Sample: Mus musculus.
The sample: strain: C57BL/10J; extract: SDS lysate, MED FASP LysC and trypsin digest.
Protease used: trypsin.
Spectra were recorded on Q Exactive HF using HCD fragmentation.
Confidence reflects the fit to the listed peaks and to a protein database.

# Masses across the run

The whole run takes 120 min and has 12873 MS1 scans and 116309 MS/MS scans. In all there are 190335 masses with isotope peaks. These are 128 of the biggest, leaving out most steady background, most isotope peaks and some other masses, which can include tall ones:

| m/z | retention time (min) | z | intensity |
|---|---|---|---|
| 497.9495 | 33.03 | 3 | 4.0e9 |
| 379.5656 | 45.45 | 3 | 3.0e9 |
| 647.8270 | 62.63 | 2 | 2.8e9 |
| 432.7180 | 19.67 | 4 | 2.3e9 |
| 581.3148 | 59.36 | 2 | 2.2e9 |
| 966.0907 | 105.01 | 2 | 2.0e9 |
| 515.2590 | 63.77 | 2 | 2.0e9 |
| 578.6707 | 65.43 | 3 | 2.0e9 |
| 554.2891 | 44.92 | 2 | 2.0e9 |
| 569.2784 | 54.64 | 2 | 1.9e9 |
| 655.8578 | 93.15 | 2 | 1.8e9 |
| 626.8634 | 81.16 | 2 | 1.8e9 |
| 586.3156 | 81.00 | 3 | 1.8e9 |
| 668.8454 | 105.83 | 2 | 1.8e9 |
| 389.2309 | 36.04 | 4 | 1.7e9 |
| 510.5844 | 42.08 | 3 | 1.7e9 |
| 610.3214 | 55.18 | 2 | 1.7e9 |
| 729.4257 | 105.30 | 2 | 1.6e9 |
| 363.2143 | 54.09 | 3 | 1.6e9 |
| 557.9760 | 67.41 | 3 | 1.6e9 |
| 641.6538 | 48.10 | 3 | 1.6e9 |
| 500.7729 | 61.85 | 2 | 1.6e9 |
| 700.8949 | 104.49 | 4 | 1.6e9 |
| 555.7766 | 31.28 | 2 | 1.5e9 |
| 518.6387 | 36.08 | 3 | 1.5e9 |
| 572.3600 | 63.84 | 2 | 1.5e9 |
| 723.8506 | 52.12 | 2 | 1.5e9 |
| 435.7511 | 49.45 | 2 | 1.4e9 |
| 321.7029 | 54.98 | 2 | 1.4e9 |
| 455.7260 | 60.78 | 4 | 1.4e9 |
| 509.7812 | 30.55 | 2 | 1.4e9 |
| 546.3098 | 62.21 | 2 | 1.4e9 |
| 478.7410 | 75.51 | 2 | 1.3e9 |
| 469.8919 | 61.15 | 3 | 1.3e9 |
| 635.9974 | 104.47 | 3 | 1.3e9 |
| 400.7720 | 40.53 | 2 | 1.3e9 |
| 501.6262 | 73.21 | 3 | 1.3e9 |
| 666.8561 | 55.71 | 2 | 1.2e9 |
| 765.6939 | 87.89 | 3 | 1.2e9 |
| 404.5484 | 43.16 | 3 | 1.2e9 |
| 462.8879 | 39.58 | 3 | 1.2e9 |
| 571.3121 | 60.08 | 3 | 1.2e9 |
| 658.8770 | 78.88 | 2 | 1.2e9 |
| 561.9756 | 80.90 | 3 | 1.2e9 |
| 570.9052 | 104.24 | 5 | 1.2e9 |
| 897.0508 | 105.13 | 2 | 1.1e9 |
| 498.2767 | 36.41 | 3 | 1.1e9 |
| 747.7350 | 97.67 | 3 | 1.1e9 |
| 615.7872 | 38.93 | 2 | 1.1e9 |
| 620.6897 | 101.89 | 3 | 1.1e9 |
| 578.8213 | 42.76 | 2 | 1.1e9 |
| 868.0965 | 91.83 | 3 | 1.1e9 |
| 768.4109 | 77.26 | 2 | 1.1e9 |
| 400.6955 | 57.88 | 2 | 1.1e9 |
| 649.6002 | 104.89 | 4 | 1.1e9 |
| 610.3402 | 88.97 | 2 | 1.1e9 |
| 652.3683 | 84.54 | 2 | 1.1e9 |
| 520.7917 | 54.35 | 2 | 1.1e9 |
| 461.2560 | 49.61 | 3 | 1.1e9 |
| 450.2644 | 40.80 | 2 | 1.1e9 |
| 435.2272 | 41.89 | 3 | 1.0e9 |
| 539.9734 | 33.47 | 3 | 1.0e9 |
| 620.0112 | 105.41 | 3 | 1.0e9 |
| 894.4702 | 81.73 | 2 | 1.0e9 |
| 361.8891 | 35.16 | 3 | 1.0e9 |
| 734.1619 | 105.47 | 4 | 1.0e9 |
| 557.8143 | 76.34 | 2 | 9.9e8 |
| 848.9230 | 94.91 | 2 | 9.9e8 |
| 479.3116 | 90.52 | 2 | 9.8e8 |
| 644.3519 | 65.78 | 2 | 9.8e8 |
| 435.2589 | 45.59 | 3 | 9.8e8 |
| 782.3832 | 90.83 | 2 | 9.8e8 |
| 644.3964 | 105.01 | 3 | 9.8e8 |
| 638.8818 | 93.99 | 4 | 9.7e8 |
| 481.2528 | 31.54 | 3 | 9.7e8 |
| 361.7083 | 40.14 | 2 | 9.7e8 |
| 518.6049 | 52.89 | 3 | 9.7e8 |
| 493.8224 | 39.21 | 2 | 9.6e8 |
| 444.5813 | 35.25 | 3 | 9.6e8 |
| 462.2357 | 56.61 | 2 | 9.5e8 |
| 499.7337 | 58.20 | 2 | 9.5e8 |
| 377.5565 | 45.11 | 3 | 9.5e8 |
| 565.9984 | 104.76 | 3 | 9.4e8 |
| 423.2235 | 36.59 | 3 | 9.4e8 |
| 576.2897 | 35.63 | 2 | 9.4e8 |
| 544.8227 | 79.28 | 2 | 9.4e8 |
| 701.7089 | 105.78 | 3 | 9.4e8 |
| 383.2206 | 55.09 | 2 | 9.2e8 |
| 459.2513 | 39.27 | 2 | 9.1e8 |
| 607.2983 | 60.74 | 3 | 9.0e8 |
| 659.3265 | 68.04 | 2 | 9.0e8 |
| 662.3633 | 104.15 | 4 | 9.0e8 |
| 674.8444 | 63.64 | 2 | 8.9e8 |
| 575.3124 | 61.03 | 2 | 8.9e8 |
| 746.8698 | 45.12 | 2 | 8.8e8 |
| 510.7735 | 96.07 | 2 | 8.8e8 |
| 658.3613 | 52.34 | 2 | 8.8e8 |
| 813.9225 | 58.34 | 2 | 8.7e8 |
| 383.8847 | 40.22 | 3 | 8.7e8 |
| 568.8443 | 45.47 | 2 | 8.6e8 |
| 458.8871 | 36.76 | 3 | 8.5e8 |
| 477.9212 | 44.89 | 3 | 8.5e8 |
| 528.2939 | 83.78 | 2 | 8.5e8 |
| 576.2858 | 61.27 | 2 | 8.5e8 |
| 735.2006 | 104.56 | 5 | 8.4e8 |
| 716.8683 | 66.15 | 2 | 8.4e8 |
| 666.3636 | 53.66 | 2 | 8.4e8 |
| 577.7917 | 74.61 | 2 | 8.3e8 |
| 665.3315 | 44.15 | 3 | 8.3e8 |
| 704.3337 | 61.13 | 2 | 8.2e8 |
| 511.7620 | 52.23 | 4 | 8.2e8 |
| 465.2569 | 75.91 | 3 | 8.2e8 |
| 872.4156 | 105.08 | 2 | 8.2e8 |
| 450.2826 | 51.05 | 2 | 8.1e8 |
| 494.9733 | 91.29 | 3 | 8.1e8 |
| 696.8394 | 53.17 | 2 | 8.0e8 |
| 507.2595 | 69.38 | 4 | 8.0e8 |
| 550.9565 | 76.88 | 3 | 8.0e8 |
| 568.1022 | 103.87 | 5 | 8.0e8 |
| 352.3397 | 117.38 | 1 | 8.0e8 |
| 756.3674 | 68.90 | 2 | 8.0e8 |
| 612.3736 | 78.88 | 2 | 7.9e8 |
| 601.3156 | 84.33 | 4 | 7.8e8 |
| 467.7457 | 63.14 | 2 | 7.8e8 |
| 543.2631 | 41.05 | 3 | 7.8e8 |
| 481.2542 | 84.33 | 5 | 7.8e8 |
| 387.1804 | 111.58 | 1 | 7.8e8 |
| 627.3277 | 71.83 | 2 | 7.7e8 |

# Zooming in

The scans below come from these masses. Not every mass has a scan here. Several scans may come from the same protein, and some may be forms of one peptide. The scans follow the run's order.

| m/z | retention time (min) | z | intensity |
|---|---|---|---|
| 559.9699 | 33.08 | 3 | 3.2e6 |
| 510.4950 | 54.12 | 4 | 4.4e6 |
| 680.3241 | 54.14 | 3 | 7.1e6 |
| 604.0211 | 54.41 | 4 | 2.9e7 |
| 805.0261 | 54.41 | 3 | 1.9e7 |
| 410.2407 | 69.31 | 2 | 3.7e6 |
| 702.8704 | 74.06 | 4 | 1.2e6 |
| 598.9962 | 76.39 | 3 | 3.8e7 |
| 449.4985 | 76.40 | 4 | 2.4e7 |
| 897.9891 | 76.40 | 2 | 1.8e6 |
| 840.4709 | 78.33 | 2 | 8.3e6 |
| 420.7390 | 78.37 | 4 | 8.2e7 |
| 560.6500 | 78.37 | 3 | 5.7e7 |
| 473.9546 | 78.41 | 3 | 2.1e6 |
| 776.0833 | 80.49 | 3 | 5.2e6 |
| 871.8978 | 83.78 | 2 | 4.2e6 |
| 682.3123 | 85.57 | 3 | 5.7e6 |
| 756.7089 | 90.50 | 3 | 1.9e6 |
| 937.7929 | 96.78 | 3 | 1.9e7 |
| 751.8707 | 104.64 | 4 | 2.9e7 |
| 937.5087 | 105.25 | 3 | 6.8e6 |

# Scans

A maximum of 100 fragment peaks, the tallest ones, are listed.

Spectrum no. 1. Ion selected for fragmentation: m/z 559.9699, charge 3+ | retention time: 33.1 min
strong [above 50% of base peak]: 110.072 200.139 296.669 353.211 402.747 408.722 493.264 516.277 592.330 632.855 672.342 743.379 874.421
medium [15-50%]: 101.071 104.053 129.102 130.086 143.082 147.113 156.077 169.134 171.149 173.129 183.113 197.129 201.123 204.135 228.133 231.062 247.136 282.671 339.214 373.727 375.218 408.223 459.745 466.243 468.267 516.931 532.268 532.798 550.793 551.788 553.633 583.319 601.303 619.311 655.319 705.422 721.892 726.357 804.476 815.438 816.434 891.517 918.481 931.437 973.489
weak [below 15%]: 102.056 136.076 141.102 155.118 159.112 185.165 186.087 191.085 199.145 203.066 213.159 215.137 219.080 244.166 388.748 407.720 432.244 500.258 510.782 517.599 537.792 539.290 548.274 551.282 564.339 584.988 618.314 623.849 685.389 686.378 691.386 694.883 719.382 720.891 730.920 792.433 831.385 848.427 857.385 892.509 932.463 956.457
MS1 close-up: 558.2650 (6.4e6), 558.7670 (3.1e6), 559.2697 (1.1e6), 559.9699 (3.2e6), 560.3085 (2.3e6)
Shortlist: {"QRAHVIVMAATNRPN": "99%"}
Matched peaks: {"y(4)": 500.258, "y(5) +T": 601.303, "y(6) +A": 672.342, "y(7) +A": 743.379, "y(8) +M": 874.421, "y(9) +V": 973.489, "b(4)": 493.264, "b(4)++": 247.136, "b(5) +V": 592.330, "b(5)++": 296.669, "b(6) +I": 705.422, "b(6)++": 353.211, "b(7) +V": 804.476, "b(7)++": 402.747, "b(8)++ +M": 468.267, "y(6)-NH3": 655.319, "y(7)-NH3": 726.357, "y(9)-NH3": 956.457, "a(1)": 101.071, "a(5)": 564.339, "int AA": 143.082, "int VI-CO": 185.165, "int VI": 213.159, "imm(M)": 104.053, "imm(H)": 110.072}

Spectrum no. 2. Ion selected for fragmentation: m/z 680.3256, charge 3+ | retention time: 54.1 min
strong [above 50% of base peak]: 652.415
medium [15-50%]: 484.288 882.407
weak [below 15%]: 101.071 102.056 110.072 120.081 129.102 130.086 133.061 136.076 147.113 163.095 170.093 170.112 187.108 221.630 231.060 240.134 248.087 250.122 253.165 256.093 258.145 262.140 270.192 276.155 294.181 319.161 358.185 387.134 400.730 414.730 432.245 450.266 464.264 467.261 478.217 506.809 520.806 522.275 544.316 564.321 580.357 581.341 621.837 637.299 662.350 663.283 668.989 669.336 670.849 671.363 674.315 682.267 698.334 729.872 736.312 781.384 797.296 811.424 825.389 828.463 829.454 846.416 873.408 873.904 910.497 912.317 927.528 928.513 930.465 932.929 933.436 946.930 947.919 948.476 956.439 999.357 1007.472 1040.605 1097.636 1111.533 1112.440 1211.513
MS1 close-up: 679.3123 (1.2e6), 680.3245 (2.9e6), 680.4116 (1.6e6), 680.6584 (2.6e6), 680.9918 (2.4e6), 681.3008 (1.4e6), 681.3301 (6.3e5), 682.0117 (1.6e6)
Shortlist: {"RREAVCIVLSDDTCSDEK": "99%"}
Matched peaks: {"y(1) +K": 147.113, "y(2) +E": 276.155, "y(4) +SD": 478.217, "y(6) +TC": 682.267, "y(7) +D": 797.296, "y(8) +D": 912.317, "y(9) +S": 999.357, "y(10) +L": 1112.440, "y(11) +V": 1211.513, "b(3)++ +RRE": 221.630, "b(6)++ +AVC": 358.185, "b(7)++ +I": 414.730, "b(8) +V": 927.528, "b(8)++": 464.264, "b(9) +L": 1040.605, "b(9)++": 520.806, "b(10)++ +S": 564.321, "b(11)++ +D": 621.837, "b(13)++ +DT": 729.872, "b(14)++ +C": 781.384, "b(16)++ +SD": 882.407, "b(17)++ +E": 946.930, "y(1)-H2O": 129.102, "y(1)-NH3": 130.086, "y(2)-H2O": 258.145, "y(17)-H2O++": 932.929, "b(6)-NH3": 698.334, "b(7)-NH3": 811.424, "b(8)-NH3": 910.497, "b(16)-H2O++": 873.408, "b(16)-NH3++": 873.904, "p-H2O+++": 674.315, "imm(E)": 102.056, "y(17)-H2O++ 13C": 933.436}

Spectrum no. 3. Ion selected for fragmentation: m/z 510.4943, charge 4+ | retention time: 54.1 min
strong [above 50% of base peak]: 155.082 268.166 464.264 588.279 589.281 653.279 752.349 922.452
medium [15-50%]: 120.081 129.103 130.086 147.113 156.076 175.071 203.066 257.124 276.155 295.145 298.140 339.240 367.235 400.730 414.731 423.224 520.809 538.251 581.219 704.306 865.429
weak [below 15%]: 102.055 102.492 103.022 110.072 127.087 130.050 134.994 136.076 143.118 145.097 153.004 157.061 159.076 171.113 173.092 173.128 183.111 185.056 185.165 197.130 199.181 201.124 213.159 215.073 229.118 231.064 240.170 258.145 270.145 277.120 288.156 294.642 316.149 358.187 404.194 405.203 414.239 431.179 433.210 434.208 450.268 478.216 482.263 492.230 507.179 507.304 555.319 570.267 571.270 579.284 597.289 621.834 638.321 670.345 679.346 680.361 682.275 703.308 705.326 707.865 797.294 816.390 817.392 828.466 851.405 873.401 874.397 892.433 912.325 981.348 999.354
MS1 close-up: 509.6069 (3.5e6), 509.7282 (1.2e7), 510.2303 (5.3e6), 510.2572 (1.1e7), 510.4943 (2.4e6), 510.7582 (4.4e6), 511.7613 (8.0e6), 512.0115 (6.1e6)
Same neutral mass as scan 2, at another charge and at about the same time. Shared peaks include that scan's b(11)++, y(1), y(2), y(4), y(6), y(7), y(8) and y(9).
Shortlist: {"RREAVCIVLSDDTCSDEK": "99%"}
Matched peaks: {"y(1) +K": 147.113, "y(2) +E": 276.155, "y(4) +SD": 478.216, "y(5) +C": 581.219, "y(6) +T": 682.275, "y(7) +D": 797.294, "y(8) +D": 912.325, "y(9) +S": 999.354, "b(6)++": 358.187, "b(7)++ +I": 414.731, "b(8)++ +V": 464.264, "b(9)++ +L": 520.809, "b(11)++ +SD": 621.834, "b(12)++ +D": 679.346, "y(1)-H2O": 129.103, "y(1)-NH3": 130.086, "y(2)-H2O": 258.145, "y(9)-H2O": 981.348, "b(10)-H2O++": 555.319, "b(12)-H2O++": 670.345, "b(15)-NH3++": 816.390, "b(16)-H2O++": 873.401, "imm(E)": 102.055}

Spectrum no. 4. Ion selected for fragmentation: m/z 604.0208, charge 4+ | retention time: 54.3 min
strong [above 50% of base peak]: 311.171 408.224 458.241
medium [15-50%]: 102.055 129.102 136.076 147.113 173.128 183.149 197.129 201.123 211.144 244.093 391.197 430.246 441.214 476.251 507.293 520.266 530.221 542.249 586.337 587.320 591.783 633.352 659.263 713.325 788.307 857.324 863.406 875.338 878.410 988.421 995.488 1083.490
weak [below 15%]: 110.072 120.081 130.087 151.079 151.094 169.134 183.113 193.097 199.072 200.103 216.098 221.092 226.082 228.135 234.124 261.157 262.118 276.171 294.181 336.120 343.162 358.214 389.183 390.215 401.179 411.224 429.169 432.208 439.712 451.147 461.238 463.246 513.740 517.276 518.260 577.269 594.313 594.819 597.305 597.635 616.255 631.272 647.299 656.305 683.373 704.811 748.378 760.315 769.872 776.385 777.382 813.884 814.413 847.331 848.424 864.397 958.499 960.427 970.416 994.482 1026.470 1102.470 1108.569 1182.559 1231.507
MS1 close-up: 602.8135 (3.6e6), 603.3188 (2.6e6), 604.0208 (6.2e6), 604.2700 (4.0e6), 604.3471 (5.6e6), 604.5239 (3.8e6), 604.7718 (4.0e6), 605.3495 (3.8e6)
Shortlist: {"REDEEESLNEVGYDDIGGCRK": "99%"}
Matched peaks: {"y(1) +K": 147.113, "y(4) +GCR": 463.246, "y(5) +G": 520.266, "y(6) +I": 633.352, "y(7) +D": 748.378, "y(8) +D": 863.406, "y(8)++": 432.208, "y(9) +Y": 1026.470, "y(9)++": 513.740, "y(10) +G": 1083.490, "y(10)++": 542.249, "y(11) +V": 1182.559, "y(11)++": 591.783, "y(12)++ +E": 656.305, "y(13)++ +N": 713.325, "y(14)++ +L": 769.872, "b(3) +RED": 401.179, "b(4) +E": 530.221, "b(5) +E": 659.263, "b(6) +E": 788.307, "b(7) +S": 875.338, "b(8) +L": 988.421, "b(9) +N": 1102.470, "b(10) +E": 1231.507, "b(10)++": 616.255, "y(1)-H2O": 129.102, "y(1)-NH3": 130.087, "y(12)-H2O++": 647.299, "y(13)-NH3++": 704.811, "b(7)-H2O": 857.324, "b(7)-H2O++": 429.169, "b(8)-H2O": 970.416, "a(5)": 631.272, "a(6)": 760.315, "a(8)": 960.427, "int IGG": 228.135, "int GYD": 336.120, "int NEV": 343.162, "int GYDD": 451.147, "imm(E)": 102.055, "imm(Y)": 136.076}

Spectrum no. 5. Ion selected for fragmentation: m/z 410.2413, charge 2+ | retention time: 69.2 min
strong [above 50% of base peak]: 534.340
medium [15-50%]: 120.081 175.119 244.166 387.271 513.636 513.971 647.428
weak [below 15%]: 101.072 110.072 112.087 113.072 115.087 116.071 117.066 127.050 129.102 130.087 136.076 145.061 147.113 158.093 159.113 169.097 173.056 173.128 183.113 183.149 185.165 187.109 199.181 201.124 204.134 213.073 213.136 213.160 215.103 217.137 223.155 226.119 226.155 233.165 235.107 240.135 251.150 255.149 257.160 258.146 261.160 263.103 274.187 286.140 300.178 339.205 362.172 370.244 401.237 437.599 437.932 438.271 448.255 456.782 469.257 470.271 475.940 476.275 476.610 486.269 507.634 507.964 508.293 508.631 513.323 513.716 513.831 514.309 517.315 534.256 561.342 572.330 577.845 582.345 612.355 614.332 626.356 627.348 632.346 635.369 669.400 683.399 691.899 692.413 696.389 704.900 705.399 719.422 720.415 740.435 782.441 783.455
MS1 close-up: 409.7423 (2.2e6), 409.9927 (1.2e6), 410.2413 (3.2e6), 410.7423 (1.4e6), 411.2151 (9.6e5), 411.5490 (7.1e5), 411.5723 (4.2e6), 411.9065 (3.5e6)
Shortlist: {"GDIFLVR": "98%"}
Matched peaks: {"y(1) +R": 175.119, "y(2) +V": 274.187, "y(3) +L": 387.271, "y(4) +F": 534.340, "y(5) +I": 647.428, "b(2) +GD": 173.056, "b(3) +I": 286.140, "y(1)-NH3": 158.093, "y(2)-NH3": 257.160, "y(3)-NH3": 370.244, "y(4)-NH3": 517.315, "b(6)-H2O": 627.348, "a(2)": 145.061, "a(3)": 258.146, "p-H2O++": 401.237, "imm(R-NH3)": 112.087, "imm(F)": 120.081}

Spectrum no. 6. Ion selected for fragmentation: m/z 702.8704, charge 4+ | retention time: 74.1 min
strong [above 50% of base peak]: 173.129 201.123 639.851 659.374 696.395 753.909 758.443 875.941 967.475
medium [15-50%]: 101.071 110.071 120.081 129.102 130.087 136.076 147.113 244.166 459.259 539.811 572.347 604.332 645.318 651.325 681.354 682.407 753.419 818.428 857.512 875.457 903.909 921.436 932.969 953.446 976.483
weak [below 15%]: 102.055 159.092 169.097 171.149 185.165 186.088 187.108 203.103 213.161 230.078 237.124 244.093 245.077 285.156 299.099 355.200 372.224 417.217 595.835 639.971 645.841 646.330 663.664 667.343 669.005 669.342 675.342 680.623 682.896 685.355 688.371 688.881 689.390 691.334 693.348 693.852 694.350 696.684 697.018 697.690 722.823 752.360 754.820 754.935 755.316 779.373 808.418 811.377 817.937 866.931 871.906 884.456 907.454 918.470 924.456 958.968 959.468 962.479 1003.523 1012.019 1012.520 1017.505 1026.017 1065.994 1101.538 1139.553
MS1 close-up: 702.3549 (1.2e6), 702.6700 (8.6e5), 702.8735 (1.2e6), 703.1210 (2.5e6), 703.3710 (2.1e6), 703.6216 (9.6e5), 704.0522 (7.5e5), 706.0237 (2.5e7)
Shortlist: {"NRPNRLIVDEAIN(+0.98)EDNSVVSLSQPK": "95%"}
Matched peaks: {"y(1) +K": 147.113, "y(2) +P": 244.166, "y(3) +Q": 372.224, "y(4) +S": 459.259, "y(5) +L": 572.347, "y(6) +S": 659.374, "y(7) +V": 758.443, "y(8) +V": 857.512, "b(9)++": 539.811, "b(10)++ +E": 604.332, "b(11)++ +A": 639.851, "b(12)++ +I": 696.395, "b(13)++ +N(+0.98)": 753.909, "b(14)++ +E": 818.428, "b(15)++ +D": 875.941, "b(16)++ +N": 932.969, "b(17)++ +S": 976.483, "b(17)+++": 651.325, "b(18)++ +V": 1026.017, "y(1)-H2O": 129.102, "y(1)-NH3": 130.087, "y(3)-NH3": 355.200, "b(15)-H2O++": 866.931, "b(16)-NH3++": 924.456, "b(17)-H2O++": 967.475, "b(18)-NH3++": 1017.505, "int SV-H2O": 169.097, "int SL-CO": 173.129, "int IV-CO": 185.165, "int SV": 187.108, "int SL": 201.123, "int IV": 213.161, "int DN": 230.078, "int DE": 245.077, "imm(Q)": 101.071, "imm(E)": 102.055}

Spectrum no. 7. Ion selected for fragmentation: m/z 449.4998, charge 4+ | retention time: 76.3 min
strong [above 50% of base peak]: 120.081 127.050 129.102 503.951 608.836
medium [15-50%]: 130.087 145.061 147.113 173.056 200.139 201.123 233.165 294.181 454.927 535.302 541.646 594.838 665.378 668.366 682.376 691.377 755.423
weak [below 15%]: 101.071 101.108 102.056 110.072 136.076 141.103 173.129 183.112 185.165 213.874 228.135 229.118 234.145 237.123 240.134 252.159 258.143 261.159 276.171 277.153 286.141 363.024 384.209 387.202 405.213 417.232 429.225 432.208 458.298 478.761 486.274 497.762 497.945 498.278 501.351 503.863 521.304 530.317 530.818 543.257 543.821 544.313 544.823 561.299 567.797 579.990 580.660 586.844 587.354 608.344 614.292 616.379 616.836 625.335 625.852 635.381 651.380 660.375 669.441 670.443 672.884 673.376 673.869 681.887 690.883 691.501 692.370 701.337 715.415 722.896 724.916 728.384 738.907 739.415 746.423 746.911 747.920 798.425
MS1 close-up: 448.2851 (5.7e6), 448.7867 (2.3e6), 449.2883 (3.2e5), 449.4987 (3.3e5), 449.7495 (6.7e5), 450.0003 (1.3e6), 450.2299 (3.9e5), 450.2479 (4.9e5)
Shortlist: {"GDIFLVRGGMRAVEFK": "99%"}
Matched peaks: {"y(1) +K": 147.113, "y(2) +F": 294.181, "y(9)++": 497.762, "y(10)+++ +R": 384.209, "y(11)+++ +V": 417.232, "y(12)++ +L": 681.887, "y(12)+++": 454.927, "y(13)++ +F": 755.423, "y(13)+++": 503.951, "y(14)+++ +I": 541.646, "y(15)+++ +D": 579.990, "b(2) +GD": 173.056, "b(3) +I": 286.141, "y(1)-H2O": 129.102, "y(1)-NH3": 130.087, "y(2)-H2O": 276.171, "y(2)-NH3": 277.153, "y(3)-H2O": 405.213, "y(11)-NH3++": 616.836, "y(12)-H2O++": 672.884, "y(12)-NH3++": 673.376, "y(13)-H2O++": 746.423, "y(13)-NH3++": 746.911, "a(2)": 145.061, "a(3)": 258.143, "int DI-CO": 201.123, "int DI": 229.118, "int IF-CO": 233.165, "int IF": 261.159, "imm(K)": 101.108, "imm(E)": 102.056, "imm(F)": 120.081}

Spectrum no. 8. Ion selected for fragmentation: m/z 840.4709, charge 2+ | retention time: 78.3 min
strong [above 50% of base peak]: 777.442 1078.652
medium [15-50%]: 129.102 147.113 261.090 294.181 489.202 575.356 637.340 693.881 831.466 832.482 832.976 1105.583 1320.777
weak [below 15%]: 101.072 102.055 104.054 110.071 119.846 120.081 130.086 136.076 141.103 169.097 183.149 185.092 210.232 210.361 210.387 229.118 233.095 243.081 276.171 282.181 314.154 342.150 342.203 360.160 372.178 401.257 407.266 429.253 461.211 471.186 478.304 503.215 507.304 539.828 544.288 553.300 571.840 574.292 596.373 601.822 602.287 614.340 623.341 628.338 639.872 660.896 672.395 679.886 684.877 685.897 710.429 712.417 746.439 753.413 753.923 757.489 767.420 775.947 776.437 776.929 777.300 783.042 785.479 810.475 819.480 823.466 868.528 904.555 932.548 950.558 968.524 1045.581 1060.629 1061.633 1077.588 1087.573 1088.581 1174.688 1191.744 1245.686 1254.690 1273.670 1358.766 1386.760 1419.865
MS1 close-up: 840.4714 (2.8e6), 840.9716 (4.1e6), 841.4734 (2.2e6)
Shortlist: {"EMVELPLRHPALFK": "99%"}
Matched peaks: {"y(1) +K": 147.113, "y(2) +F": 294.181, "y(3) +L": 407.266, "y(4) +A": 478.304, "y(5) +P": 575.356, "y(6) +H": 712.417, "y(9) +PLR": 1078.652, "y(9)++": 539.828, "y(10) +L": 1191.744, "y(10)++": 596.373, "y(11) +E": 1320.777, "y(11)++": 660.896, "y(12) +V": 1419.865, "y(12)++": 710.429, "y(13)++ +M": 775.947, "b(2) +EM": 261.090, "b(3) +V": 360.160, "b(4) +E": 489.202, "b(5) +L": 602.287, "b(8) +PLR": 968.524, "b(9) +H": 1105.583, "b(9)++": 553.300, "b(10)++ +P": 601.822, "b(11) +A": 1273.670, "b(11)++": 637.340, "b(12) +L": 1386.760, "b(12)++": 693.881, "b(13)++ +F": 767.420, "y(1)-H2O": 129.102, "y(1)-NH3": 130.086, "y(2)-H2O": 276.171, "y(9)-NH3": 1061.633, "b(2)-H2O": 243.081, "b(3)-H2O": 342.150, "b(4)-H2O": 471.186, "b(9)-H2O": 1087.573, "b(9)-H2O++": 544.288, "b(11)-H2O++": 628.338, "b(12)-H2O++": 684.877, "a(1)": 102.055, "a(2)": 233.095, "a(4)": 461.211, "a(5)": 574.292, "a(9)": 1077.588, "a(11)": 1245.686, "a(12)": 1358.766, "p-H2O++": 831.466, "int PA-CO": 141.103, "int PA": 169.097, "int VE": 229.118, "int PAL": 282.181, "int VEL": 342.203, "int PALF": 429.253, "int PLRHPA": 672.395, "imm(M)": 104.054, "imm(H)": 110.071, "imm(F)": 120.081, "b(9)-H2O 13C": 1088.581}

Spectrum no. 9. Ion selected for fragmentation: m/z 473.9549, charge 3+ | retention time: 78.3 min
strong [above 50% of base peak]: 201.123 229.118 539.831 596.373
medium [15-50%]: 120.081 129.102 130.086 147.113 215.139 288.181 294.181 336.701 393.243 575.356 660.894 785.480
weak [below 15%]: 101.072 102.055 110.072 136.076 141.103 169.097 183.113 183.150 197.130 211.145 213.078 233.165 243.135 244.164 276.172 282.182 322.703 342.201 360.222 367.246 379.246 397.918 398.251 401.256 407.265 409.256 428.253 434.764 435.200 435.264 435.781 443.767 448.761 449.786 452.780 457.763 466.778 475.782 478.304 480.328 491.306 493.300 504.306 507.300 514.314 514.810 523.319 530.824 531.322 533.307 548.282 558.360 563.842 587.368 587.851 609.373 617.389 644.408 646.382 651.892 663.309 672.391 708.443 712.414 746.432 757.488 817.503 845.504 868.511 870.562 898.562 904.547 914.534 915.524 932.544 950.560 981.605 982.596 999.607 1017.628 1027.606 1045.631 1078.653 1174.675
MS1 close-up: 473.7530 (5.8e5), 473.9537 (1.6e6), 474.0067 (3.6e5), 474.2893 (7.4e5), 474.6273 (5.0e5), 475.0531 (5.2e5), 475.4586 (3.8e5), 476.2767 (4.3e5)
Against scan 8, the neutral mass is about 260.08 Da lighter. Recurring here: scan 8's y(3), y(4), y(5), y(6), y(9), y(9)++, y(10)++ and y(11)++. Moved by the same mass, divided by the ion's charge: that scan's b(4) to 229.118 (b(2) here), b(5) to 342.201 (b(3) here), b(8) to 708.443 (b(6) here), b(9) to 845.504 (b(7) here), b(11)++ to 507.300 (b(9)++ here).
Shortlist: {"VELPLRHPALFK": "99%"}
Matched peaks: {"y(1) +K": 147.113, "y(2) +F": 294.181, "y(3) +L": 407.265, "y(4) +A": 478.304, "y(5) +P": 575.356, "y(5)++": 288.181, "y(6) +H": 712.414, "y(7) +R": 868.511, "y(7)++": 434.764, "y(8) +L": 981.605, "y(8)++": 491.306, "y(9) +P": 1078.653, "y(9)++": 539.831, "y(9)+++": 360.222, "y(10)++ +L": 596.373, "y(10)+++": 397.918, "y(11)++ +E": 660.894, "b(2) +VE": 229.118, "b(3) +L": 342.201, "b(6) +PLR": 708.443, "b(7) +H": 845.504, "b(9)++ +PA": 507.300, "b(10)++ +L": 563.842, "y(1)-H2O": 129.102, "y(1)-NH3": 130.086, "y(2)-H2O": 276.172, "y(9)-NH3++": 531.322, "y(11)-H2O++": 651.892, "a(2)": 201.123, "a(7)": 817.503, "int PA-CO": 141.103, "int PA": 169.097, "int LP-CO": 183.150, "int LP": 211.145, "int EL-CO": 215.139, "int EL": 243.135, "int PAL": 282.182, "int PLR": 367.246, "int LPLR": 480.328, "int PLRH": 504.306, "int PLRHPA": 672.391, "imm(E)": 102.055, "imm(H)": 110.072, "imm(F)": 120.081, "y(10)+++ 13C": 398.251}

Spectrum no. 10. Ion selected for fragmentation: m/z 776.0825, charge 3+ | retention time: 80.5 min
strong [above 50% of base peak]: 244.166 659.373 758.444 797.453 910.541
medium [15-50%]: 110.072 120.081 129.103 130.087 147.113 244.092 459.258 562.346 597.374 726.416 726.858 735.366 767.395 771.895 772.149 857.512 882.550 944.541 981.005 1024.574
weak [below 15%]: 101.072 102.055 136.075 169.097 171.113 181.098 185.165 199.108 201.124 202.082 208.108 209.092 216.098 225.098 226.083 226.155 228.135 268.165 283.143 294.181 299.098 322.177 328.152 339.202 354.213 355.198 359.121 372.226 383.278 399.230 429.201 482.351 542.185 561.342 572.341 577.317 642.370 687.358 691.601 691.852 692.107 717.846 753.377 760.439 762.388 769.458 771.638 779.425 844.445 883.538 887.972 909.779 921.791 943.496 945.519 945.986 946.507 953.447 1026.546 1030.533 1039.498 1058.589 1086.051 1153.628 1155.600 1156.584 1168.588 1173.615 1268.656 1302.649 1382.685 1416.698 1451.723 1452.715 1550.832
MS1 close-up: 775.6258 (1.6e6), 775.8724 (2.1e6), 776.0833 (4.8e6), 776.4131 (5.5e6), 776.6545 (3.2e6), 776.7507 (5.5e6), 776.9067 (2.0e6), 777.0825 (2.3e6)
Relative to scan 6, this peptide measures about 482.23 Da lighter. Recurring here: that scan's y(1), y(2), y(3), y(4), y(5), y(6), y(7) and y(8). Shifted by that mass, divided by the ion's charge: that scan's b(14)++ to 577.317 (b(10)++ here), b(16)++ to 691.852 (b(12)++ here), b(17)++ to 735.366 (b(13)++ here).
Shortlist: {"RLIVDEAINEDNSVVSLSQPK": "99%"}
Matched peaks: {"y(1) +K": 147.113, "y(2) +P": 244.166, "y(3) +Q": 372.226, "y(4) +S": 459.258, "y(5) +L": 572.341, "y(6) +S": 659.373, "y(7) +V": 758.444, "y(8) +V": 857.512, "y(9) +S": 944.541, "y(10) +N": 1058.589, "y(11) +D": 1173.615, "y(12) +E": 1302.649, "y(13) +N": 1416.698, "b(3) +RLI": 383.278, "b(4) +V": 482.351, "b(5) +D": 597.374, "b(6) +E": 726.416, "b(7) +A": 797.453, "b(7)++": 399.230, "b(8) +I": 910.541, "b(9) +N": 1024.574, "b(10) +E": 1153.628, "b(10)++": 577.317, "b(11) +D": 1268.656, "b(12) +N": 1382.685, "b(12)++": 691.852, "b(13)++ +S": 735.366, "y(1)-H2O": 129.103, "y(1)-NH3": 130.087, "y(2)-H2O": 226.155, "y(3)-H2O": 354.213, "y(3)-NH3": 355.198, "y(11)-H2O": 1155.600, "y(11)-NH3": 1156.584, "b(13)-H2O": 1451.723, "b(13)-NH3": 1452.715, "b(13)-NH3++": 726.858, "a(7)": 769.458, "int SL": 201.124, "int NS": 202.082, "int SQ": 216.098, "int NE-H2O": 226.083, "int IN": 228.135, "int NE": 244.092, "int NED": 359.121, "int DEAI": 429.201, "imm(Q)": 101.072, "imm(E)": 102.055}

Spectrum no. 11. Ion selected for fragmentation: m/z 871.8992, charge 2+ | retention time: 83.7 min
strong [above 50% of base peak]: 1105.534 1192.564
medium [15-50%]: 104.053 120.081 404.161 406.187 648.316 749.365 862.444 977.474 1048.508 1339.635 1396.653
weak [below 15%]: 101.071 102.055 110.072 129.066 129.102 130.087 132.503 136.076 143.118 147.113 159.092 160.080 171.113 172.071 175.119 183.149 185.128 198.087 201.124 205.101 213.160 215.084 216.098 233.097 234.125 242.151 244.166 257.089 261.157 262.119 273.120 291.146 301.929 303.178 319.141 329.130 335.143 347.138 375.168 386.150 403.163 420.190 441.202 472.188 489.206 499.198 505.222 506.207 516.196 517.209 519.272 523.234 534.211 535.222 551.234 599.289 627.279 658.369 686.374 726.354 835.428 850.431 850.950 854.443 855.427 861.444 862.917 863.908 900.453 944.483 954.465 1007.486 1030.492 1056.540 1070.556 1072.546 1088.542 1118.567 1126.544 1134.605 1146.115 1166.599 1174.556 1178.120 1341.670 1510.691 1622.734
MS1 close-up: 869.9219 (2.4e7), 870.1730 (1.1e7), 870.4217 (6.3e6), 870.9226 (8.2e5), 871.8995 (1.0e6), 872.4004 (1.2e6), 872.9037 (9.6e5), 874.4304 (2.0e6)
Shortlist: {"MTNGFSGADLTEICQR": "99%"}
Matched peaks: {"y(1) +R": 175.119, "y(2) +Q": 303.178, "y(3) +C": 406.187, "y(4) +I": 519.272, "y(5) +E": 648.316, "y(6) +T": 749.365, "y(7) +L": 862.444, "y(8) +D": 977.474, "y(9) +A": 1048.508, "y(10) +G": 1105.534, "y(11) +S": 1192.564, "y(12) +F": 1339.635, "y(13) +G": 1396.653, "y(14) +N": 1510.691, "b(2) +MT": 233.097, "b(3) +N": 347.138, "b(4) +G": 404.161, "b(5) +F": 551.234, "y(9)-H2O": 1030.492, "y(11)-H2O": 1174.556, "b(2)-H2O": 215.084, "b(3)-H2O": 329.130, "b(4)-H2O": 386.150, "a(2)": 205.101, "a(3)": 319.141, "a(5)": 523.234, "int GA": 129.066, "int NG": 172.071, "int TN-H2O": 198.087, "int TN": 216.098, "int TNG": 273.120, "int TNGF": 420.190, "imm(Q)": 101.071, "imm(E)": 102.055, "imm(M)": 104.053, "imm(F)": 120.081}

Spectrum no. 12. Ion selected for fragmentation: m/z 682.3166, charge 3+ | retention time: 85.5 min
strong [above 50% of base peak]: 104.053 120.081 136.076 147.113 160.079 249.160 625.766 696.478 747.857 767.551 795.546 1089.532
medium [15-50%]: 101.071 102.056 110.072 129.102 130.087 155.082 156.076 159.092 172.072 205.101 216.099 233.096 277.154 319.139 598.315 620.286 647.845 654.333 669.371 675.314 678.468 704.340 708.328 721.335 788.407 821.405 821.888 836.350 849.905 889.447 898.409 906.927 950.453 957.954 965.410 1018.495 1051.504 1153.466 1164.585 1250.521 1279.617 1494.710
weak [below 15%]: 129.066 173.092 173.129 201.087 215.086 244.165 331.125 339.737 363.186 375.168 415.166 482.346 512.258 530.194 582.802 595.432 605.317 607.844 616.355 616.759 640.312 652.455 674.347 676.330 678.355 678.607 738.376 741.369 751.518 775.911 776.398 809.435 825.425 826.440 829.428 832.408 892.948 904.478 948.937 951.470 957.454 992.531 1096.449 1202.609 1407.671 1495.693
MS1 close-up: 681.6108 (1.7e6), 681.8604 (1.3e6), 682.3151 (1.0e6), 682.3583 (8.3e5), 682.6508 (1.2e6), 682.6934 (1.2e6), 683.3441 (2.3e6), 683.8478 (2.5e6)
Against scan 11, the neutral mass is about 302.14 Da heavier. The peaks in common include scan 11's b(2). Moved by the same mass: scan 11's y(2) to 605.317 (y(5) here), y(3) to 708.328 (y(6) here), y(4) to 821.405 (y(7) here), y(5) to 950.453 (y(8) here), y(6) to 1051.504 (y(9) here).
Shortlist: {"MTNGFSGADLTEICQRACK": "99%"}
Matched peaks: {"y(1) +K": 147.113, "y(5)": 605.317, "y(6) +C": 708.328, "y(7) +I": 821.405, "y(8) +E": 950.453, "y(9) +T": 1051.504, "y(10) +L": 1164.585, "y(10)++": 582.802, "y(11) +D": 1279.617, "y(11)++": 640.312, "y(13) +GA": 1407.671, "y(13)++": 704.340, "y(14) +S": 1494.710, "y(14)++": 747.857, "y(16)++ +GF": 849.905, "y(17)++ +N": 906.927, "y(18)++ +T": 957.454, "b(2) +MT": 233.096, "b(17)++": 898.409, "y(1)-H2O": 129.102, "y(1)-NH3": 130.087, "y(18)-NH3++": 948.937, "b(2)-H2O": 215.086, "a(2)": 205.101, "a(3)": 319.139, "int SGA": 216.099, "int SGAD": 331.125, "imm(Q)": 101.071, "imm(E)": 102.056, "imm(M)": 104.053, "imm(F)": 120.081, "y(18)++ 13C": 957.954}

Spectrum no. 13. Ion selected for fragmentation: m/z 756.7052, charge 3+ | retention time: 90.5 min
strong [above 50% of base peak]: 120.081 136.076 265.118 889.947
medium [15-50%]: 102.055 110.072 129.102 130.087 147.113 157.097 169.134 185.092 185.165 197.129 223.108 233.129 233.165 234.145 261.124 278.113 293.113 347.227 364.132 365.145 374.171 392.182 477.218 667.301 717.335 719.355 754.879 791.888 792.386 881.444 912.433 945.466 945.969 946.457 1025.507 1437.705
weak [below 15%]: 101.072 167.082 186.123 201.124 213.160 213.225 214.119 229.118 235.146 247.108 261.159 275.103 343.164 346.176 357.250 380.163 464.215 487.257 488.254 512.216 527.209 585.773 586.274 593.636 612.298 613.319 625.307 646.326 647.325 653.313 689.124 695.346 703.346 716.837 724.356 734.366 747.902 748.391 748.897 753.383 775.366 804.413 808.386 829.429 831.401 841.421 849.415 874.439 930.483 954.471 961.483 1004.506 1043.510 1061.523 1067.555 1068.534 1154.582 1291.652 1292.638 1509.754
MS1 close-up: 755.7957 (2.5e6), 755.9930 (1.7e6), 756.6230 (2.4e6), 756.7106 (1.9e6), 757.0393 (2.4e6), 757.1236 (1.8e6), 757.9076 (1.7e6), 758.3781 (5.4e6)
Shortlist: {"PSPYCIVAPDTVIHCEGEPIK": "98%"}
Matched peaks: {"y(1) +K": 147.113, "y(3) +PI": 357.250, "y(7)": 775.366, "y(8) +H": 912.433, "y(9) +I": 1025.507, "y(11)++ +TV": 613.319, "y(13) +PD": 1437.705, "y(13)++": 719.355, "y(14)++ +A": 754.879, "y(15)++ +V": 804.413, "y(19)+++": 695.346, "y(20)+++ +S": 724.356, "b(2) +PS": 185.092, "b(8)": 831.401, "y(1)-H2O": 129.102, "y(1)-NH3": 130.087, "b(2)-H2O": 167.082, "a(2)": 157.097, "int PYC": 364.132, "int YCI": 380.163, "int PYCI": 477.218, "int PYCIVA": 647.325, "imm(E)": 102.055, "imm(H)": 110.072, "imm(Y)": 136.076}

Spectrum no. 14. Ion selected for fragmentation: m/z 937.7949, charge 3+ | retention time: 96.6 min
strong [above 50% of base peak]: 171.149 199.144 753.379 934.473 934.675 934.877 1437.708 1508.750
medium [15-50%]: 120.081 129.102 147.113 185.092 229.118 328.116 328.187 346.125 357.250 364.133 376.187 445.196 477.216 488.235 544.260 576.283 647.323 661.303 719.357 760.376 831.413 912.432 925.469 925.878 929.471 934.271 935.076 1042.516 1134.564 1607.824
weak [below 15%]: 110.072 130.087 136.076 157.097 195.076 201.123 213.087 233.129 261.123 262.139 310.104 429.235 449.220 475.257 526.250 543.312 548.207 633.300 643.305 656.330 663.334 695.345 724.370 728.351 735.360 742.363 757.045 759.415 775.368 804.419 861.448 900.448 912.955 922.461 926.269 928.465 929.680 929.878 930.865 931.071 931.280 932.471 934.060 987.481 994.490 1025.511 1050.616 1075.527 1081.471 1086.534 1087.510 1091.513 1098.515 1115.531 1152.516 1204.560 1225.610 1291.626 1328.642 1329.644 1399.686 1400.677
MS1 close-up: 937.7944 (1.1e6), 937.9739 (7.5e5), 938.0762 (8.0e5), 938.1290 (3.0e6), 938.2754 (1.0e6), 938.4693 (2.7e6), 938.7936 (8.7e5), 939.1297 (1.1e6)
Compared with scan 13, the neutral mass is about 543.27 Da heavier. The peaks in common include that scan's y(1), y(3), y(7), y(8), y(9), y(13), y(13)++ and y(15)++. Moved by the same mass: that scan's b(2) to 728.351 (b(7) here).
Shortlist: {"VVETDPSPYCIVAPDTVIHCEGEPIK": "99%"}
Matched peaks: {"y(1) +K": 147.113, "y(3) +PI": 357.250, "y(5) +GE": 543.312, "y(7) +CE": 775.368, "y(8) +H": 912.432, "y(9) +I": 1025.511, "y(11) +TV": 1225.610, "y(13) +PD": 1437.708, "y(13)++": 719.357, "y(14) +A": 1508.750, "y(15) +V": 1607.824, "y(15)++": 804.419, "y(19)++": 1042.516, "y(21)++ +PS": 1134.564, "b(2) +VV": 199.144, "b(3) +E": 328.187, "b(4) +T": 429.235, "b(5) +D": 544.260, "b(7) +PS": 728.351, "b(11)": 1204.560, "y(1)-H2O": 129.102, "y(1)-NH3": 130.087, "b(5)-H2O": 526.250, "a(2)": 171.149, "int ETD-H2O": 328.116, "int ETD": 346.125, "int PYC": 364.133, "int VETD": 445.196, "int PYCI": 477.216, "int PYCIV": 576.283, "int PYCIVA": 647.323, "int PSPYCI": 661.303, "imm(H)": 110.072, "imm(Y)": 136.076}
Likely interfering peptide: DLFVANVQSFPPAPEDK/2 at m/z 937.48, with b(2) 229.118, y(2) 262.139, b(3) 376.187, b(4) 475.257, y(4) 488.235, y(6) 656.330, y(7) 753.379, y(8) 900.448, y(9) 987.481, y(13) 1399.686

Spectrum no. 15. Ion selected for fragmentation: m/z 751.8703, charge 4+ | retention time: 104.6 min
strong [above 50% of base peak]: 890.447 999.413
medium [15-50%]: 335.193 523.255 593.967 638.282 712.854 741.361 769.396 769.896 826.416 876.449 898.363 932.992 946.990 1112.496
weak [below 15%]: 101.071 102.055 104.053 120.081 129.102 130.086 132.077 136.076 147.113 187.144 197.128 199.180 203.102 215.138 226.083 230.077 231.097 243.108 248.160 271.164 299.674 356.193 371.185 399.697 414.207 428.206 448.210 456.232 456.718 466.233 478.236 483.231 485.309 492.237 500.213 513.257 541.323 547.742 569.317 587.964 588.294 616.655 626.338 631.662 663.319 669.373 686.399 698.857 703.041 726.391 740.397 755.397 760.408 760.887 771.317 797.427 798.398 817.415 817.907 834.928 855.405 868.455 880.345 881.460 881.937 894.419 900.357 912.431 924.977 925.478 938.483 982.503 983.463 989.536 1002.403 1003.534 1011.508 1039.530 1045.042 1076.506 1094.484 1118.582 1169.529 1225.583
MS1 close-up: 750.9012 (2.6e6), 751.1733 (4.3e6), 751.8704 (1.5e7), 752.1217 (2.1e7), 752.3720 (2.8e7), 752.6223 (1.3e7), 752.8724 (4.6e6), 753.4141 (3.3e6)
Shortlist: {"ARGGNIGDGGGAADRVINQILTEMDGMSTK": "99%"}
Matched peaks: {"y(1) +K": 147.113, "y(2) +T": 248.160, "y(3) +S": 335.193, "y(4) +M": 466.233, "y(5) +G": 523.255, "y(6) +D": 638.282, "y(8) +EM": 898.363, "y(9) +T": 999.413, "y(9)++": 500.213, "y(10) +L": 1112.496, "y(11) +I": 1225.583, "y(18)++": 1011.508, "b(5)": 456.232, "b(6) +I": 569.317, "b(7) +G": 626.338, "b(8) +D": 741.361, "b(8)++": 371.185, "b(9)++ +G": 399.697, "b(10) +G": 855.405, "b(10)++": 428.206, "b(11) +G": 912.431, "b(11)++": 456.718, "b(12) +A": 983.463, "b(12)++": 492.237, "b(14) +AD": 1169.529, "b(15)++ +R": 663.319, "b(16)++ +V": 712.854, "b(17)++ +I": 769.396, "b(18)++ +N": 826.416, "b(19)++ +Q": 890.447, "b(19)+++": 593.967, "b(20)++ +I": 946.990, "b(20)+++": 631.662, "b(21)++ +L": 1003.534, "b(22)+++ +T": 703.041, "b(23)++ +E": 1118.582, "y(1)-H2O": 129.102, "y(1)-NH3": 130.086, "y(10)-H2O": 1094.484, "y(10)-H2O++": 547.742, "b(11)-H2O": 894.419, "b(11)-NH3++": 448.210, "b(12)-H2O++": 483.231, "b(17)-NH3++": 760.887, "b(18)-H2O++": 817.415, "b(18)-NH3++": 817.907, "b(19)-NH3++": 881.937, "b(20)-NH3++": 938.483, "b(22)-H2O++": 1045.042, "a(6)": 541.323, "int LT-CO": 187.144, "int LT-H2O": 197.128, "int TE-CO": 203.102, "int LT": 215.138, "int GDG": 230.077, "int TE": 231.097, "int NQ": 243.108, "int INQ": 356.193, "int AADR": 414.207, "imm(Q)": 101.071, "imm(E)": 102.055, "imm(M)": 104.053, "b(17)++ 13C": 769.896}

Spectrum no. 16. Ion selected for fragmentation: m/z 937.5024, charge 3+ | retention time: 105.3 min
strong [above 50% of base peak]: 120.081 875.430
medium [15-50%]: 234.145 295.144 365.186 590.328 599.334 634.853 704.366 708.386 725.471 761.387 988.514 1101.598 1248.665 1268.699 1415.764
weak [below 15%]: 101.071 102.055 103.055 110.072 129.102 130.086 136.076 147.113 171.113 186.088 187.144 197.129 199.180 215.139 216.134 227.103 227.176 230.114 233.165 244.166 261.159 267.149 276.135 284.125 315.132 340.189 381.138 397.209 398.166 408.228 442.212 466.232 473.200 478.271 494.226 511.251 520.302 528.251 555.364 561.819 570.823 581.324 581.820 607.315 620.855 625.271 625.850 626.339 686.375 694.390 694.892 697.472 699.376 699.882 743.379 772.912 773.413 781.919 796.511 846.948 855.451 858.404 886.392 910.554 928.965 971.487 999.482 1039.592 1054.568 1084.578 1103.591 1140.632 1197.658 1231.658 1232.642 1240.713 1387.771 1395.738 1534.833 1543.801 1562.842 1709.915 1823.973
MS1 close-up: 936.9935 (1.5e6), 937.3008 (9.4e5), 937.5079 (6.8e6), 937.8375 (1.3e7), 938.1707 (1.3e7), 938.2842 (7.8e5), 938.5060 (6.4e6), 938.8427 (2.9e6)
Shortlist: {"TLIARAVANETGAFFFLINGPEIMSK": "99%"}
Matched peaks: {"y(1) +K": 147.113, "y(2) +S": 234.145, "y(3) +M": 365.186, "y(4) +I": 478.271, "y(5) +E": 607.315, "y(6) +P": 704.366, "y(7) +G": 761.387, "y(8) +N": 875.430, "y(9) +I": 988.514, "y(10) +L": 1101.598, "y(11) +F": 1248.665, "y(12) +F": 1395.738, "b(2) +TL": 215.139, "b(5) +IAR": 555.364, "b(7) +AV": 725.471, "b(8) +A": 796.511, "b(9) +N": 910.554, "b(10) +E": 1039.592, "b(10)++": 520.302, "b(11) +T": 1140.632, "b(11)++": 570.823, "b(12) +G": 1197.658, "b(12)++": 599.334, "b(13) +A": 1268.699, "b(13)++": 634.853, "b(14) +F": 1415.764, "b(14)++": 708.386, "b(15) +F": 1562.842, "b(15)++": 781.919, "b(16) +F": 1709.915, "b(16)++": 855.451, "y(1)-H2O": 129.102, "y(1)-NH3": 130.086, "y(2)-H2O": 216.134, "y(7)-H2O": 743.379, "y(8)-NH3": 858.404, "y(9)-NH3": 971.487, "y(10)-NH3": 1084.578, "y(18)-NH3++": 999.482, "b(2)-H2O": 197.129, "b(11)-H2O++": 561.819, "b(12)-H2O++": 590.328, "b(13)-H2O++": 625.850, "b(13)-NH3++": 626.339, "b(14)-H2O++": 699.376, "b(15)-H2O++": 772.912, "b(15)-NH3++": 773.413, "b(16)-NH3++": 846.948, "a(2)": 187.144, "a(7)": 697.472, "a(14)": 1387.771, "a(15)": 1534.833, "int AV": 171.113, "int AN": 186.088, "int LI-CO": 199.180, "int PE": 227.103, "int LI": 227.176, "int TGA": 230.114, "int FL-CO": 233.165, "int FL": 261.159, "int FF-CO": 267.149, "int GAF": 276.135, "int GPE": 284.125, "int FF": 295.144, "int ANE": 315.132, "int PEI": 340.189, "int GPEI": 397.209, "int NGPE": 398.166, "int FFL": 408.228, "int FFF": 442.212, "imm(E)": 102.055, "imm(F)": 120.081, "b(14)-H2O++ 13C": 699.882}

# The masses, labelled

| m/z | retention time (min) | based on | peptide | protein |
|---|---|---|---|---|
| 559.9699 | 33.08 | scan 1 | QRAHVIVMAATNRPN | Vcp |
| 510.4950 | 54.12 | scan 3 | RREAVCIVLSDDTCSDEK | Vcp |
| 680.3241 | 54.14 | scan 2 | RREAVCIVLSDDTCSDEK | Vcp |
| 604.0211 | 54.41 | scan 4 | REDEEESLNEVGYDDIGGCRK | Vcp |
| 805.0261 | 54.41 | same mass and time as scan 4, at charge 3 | REDEEESLNEVGYDDIGGCRK | Vcp |
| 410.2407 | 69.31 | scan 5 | GDIFLVR | Vcp |
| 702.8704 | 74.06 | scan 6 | NRPNRLIVDEAIN(+0.98)EDNSVVSLSQPK | Vcp |
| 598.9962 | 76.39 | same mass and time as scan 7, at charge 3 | GDIFLVRGGMRAVEFK | Vcp |
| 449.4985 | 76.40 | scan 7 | GDIFLVRGGMRAVEFK | Vcp |
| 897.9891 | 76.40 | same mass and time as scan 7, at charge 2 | GDIFLVRGGMRAVEFK | Vcp |
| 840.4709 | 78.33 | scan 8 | EMVELPLRHPALFK | Vcp |
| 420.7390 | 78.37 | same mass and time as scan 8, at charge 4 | EMVELPLRHPALFK | Vcp |
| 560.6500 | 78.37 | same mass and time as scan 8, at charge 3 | EMVELPLRHPALFK | Vcp |
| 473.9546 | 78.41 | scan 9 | VELPLRHPALFK | Vcp |
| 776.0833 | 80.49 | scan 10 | RLIVDEAINEDNSVVSLSQPK | Vcp |
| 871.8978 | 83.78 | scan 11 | MTNGFSGADLTEICQR | Vcp |
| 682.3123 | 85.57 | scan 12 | MTNGFSGADLTEICQRACK | Vcp |
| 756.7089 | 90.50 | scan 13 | PSPYCIVAPDTVIHCEGEPIK | Vcp |
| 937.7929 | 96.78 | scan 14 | VVETDPSPYCIVAPDTVIHCEGEPIK | Vcp |
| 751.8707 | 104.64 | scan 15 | ARGGNIGDGGGAADRVINQILTEMDGMSTK | Vcp |
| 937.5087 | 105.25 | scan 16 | TLIARAVANETGAFFFLINGPEIMSK | Vcp |

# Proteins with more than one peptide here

- Scans 1, 2, 3, 4, 5, 6, 7, 8, 9, 10, 11, 12, 13, 14, 15 and 16: 15 peptides of Transitional endoplasmic reticulum ATPase (Vcp, Q01853). These scans cover residues 21-45, 64-81, 149-211, 218-231, 252-277, 337-351, 585-614 and 678-696 of its 806 residues.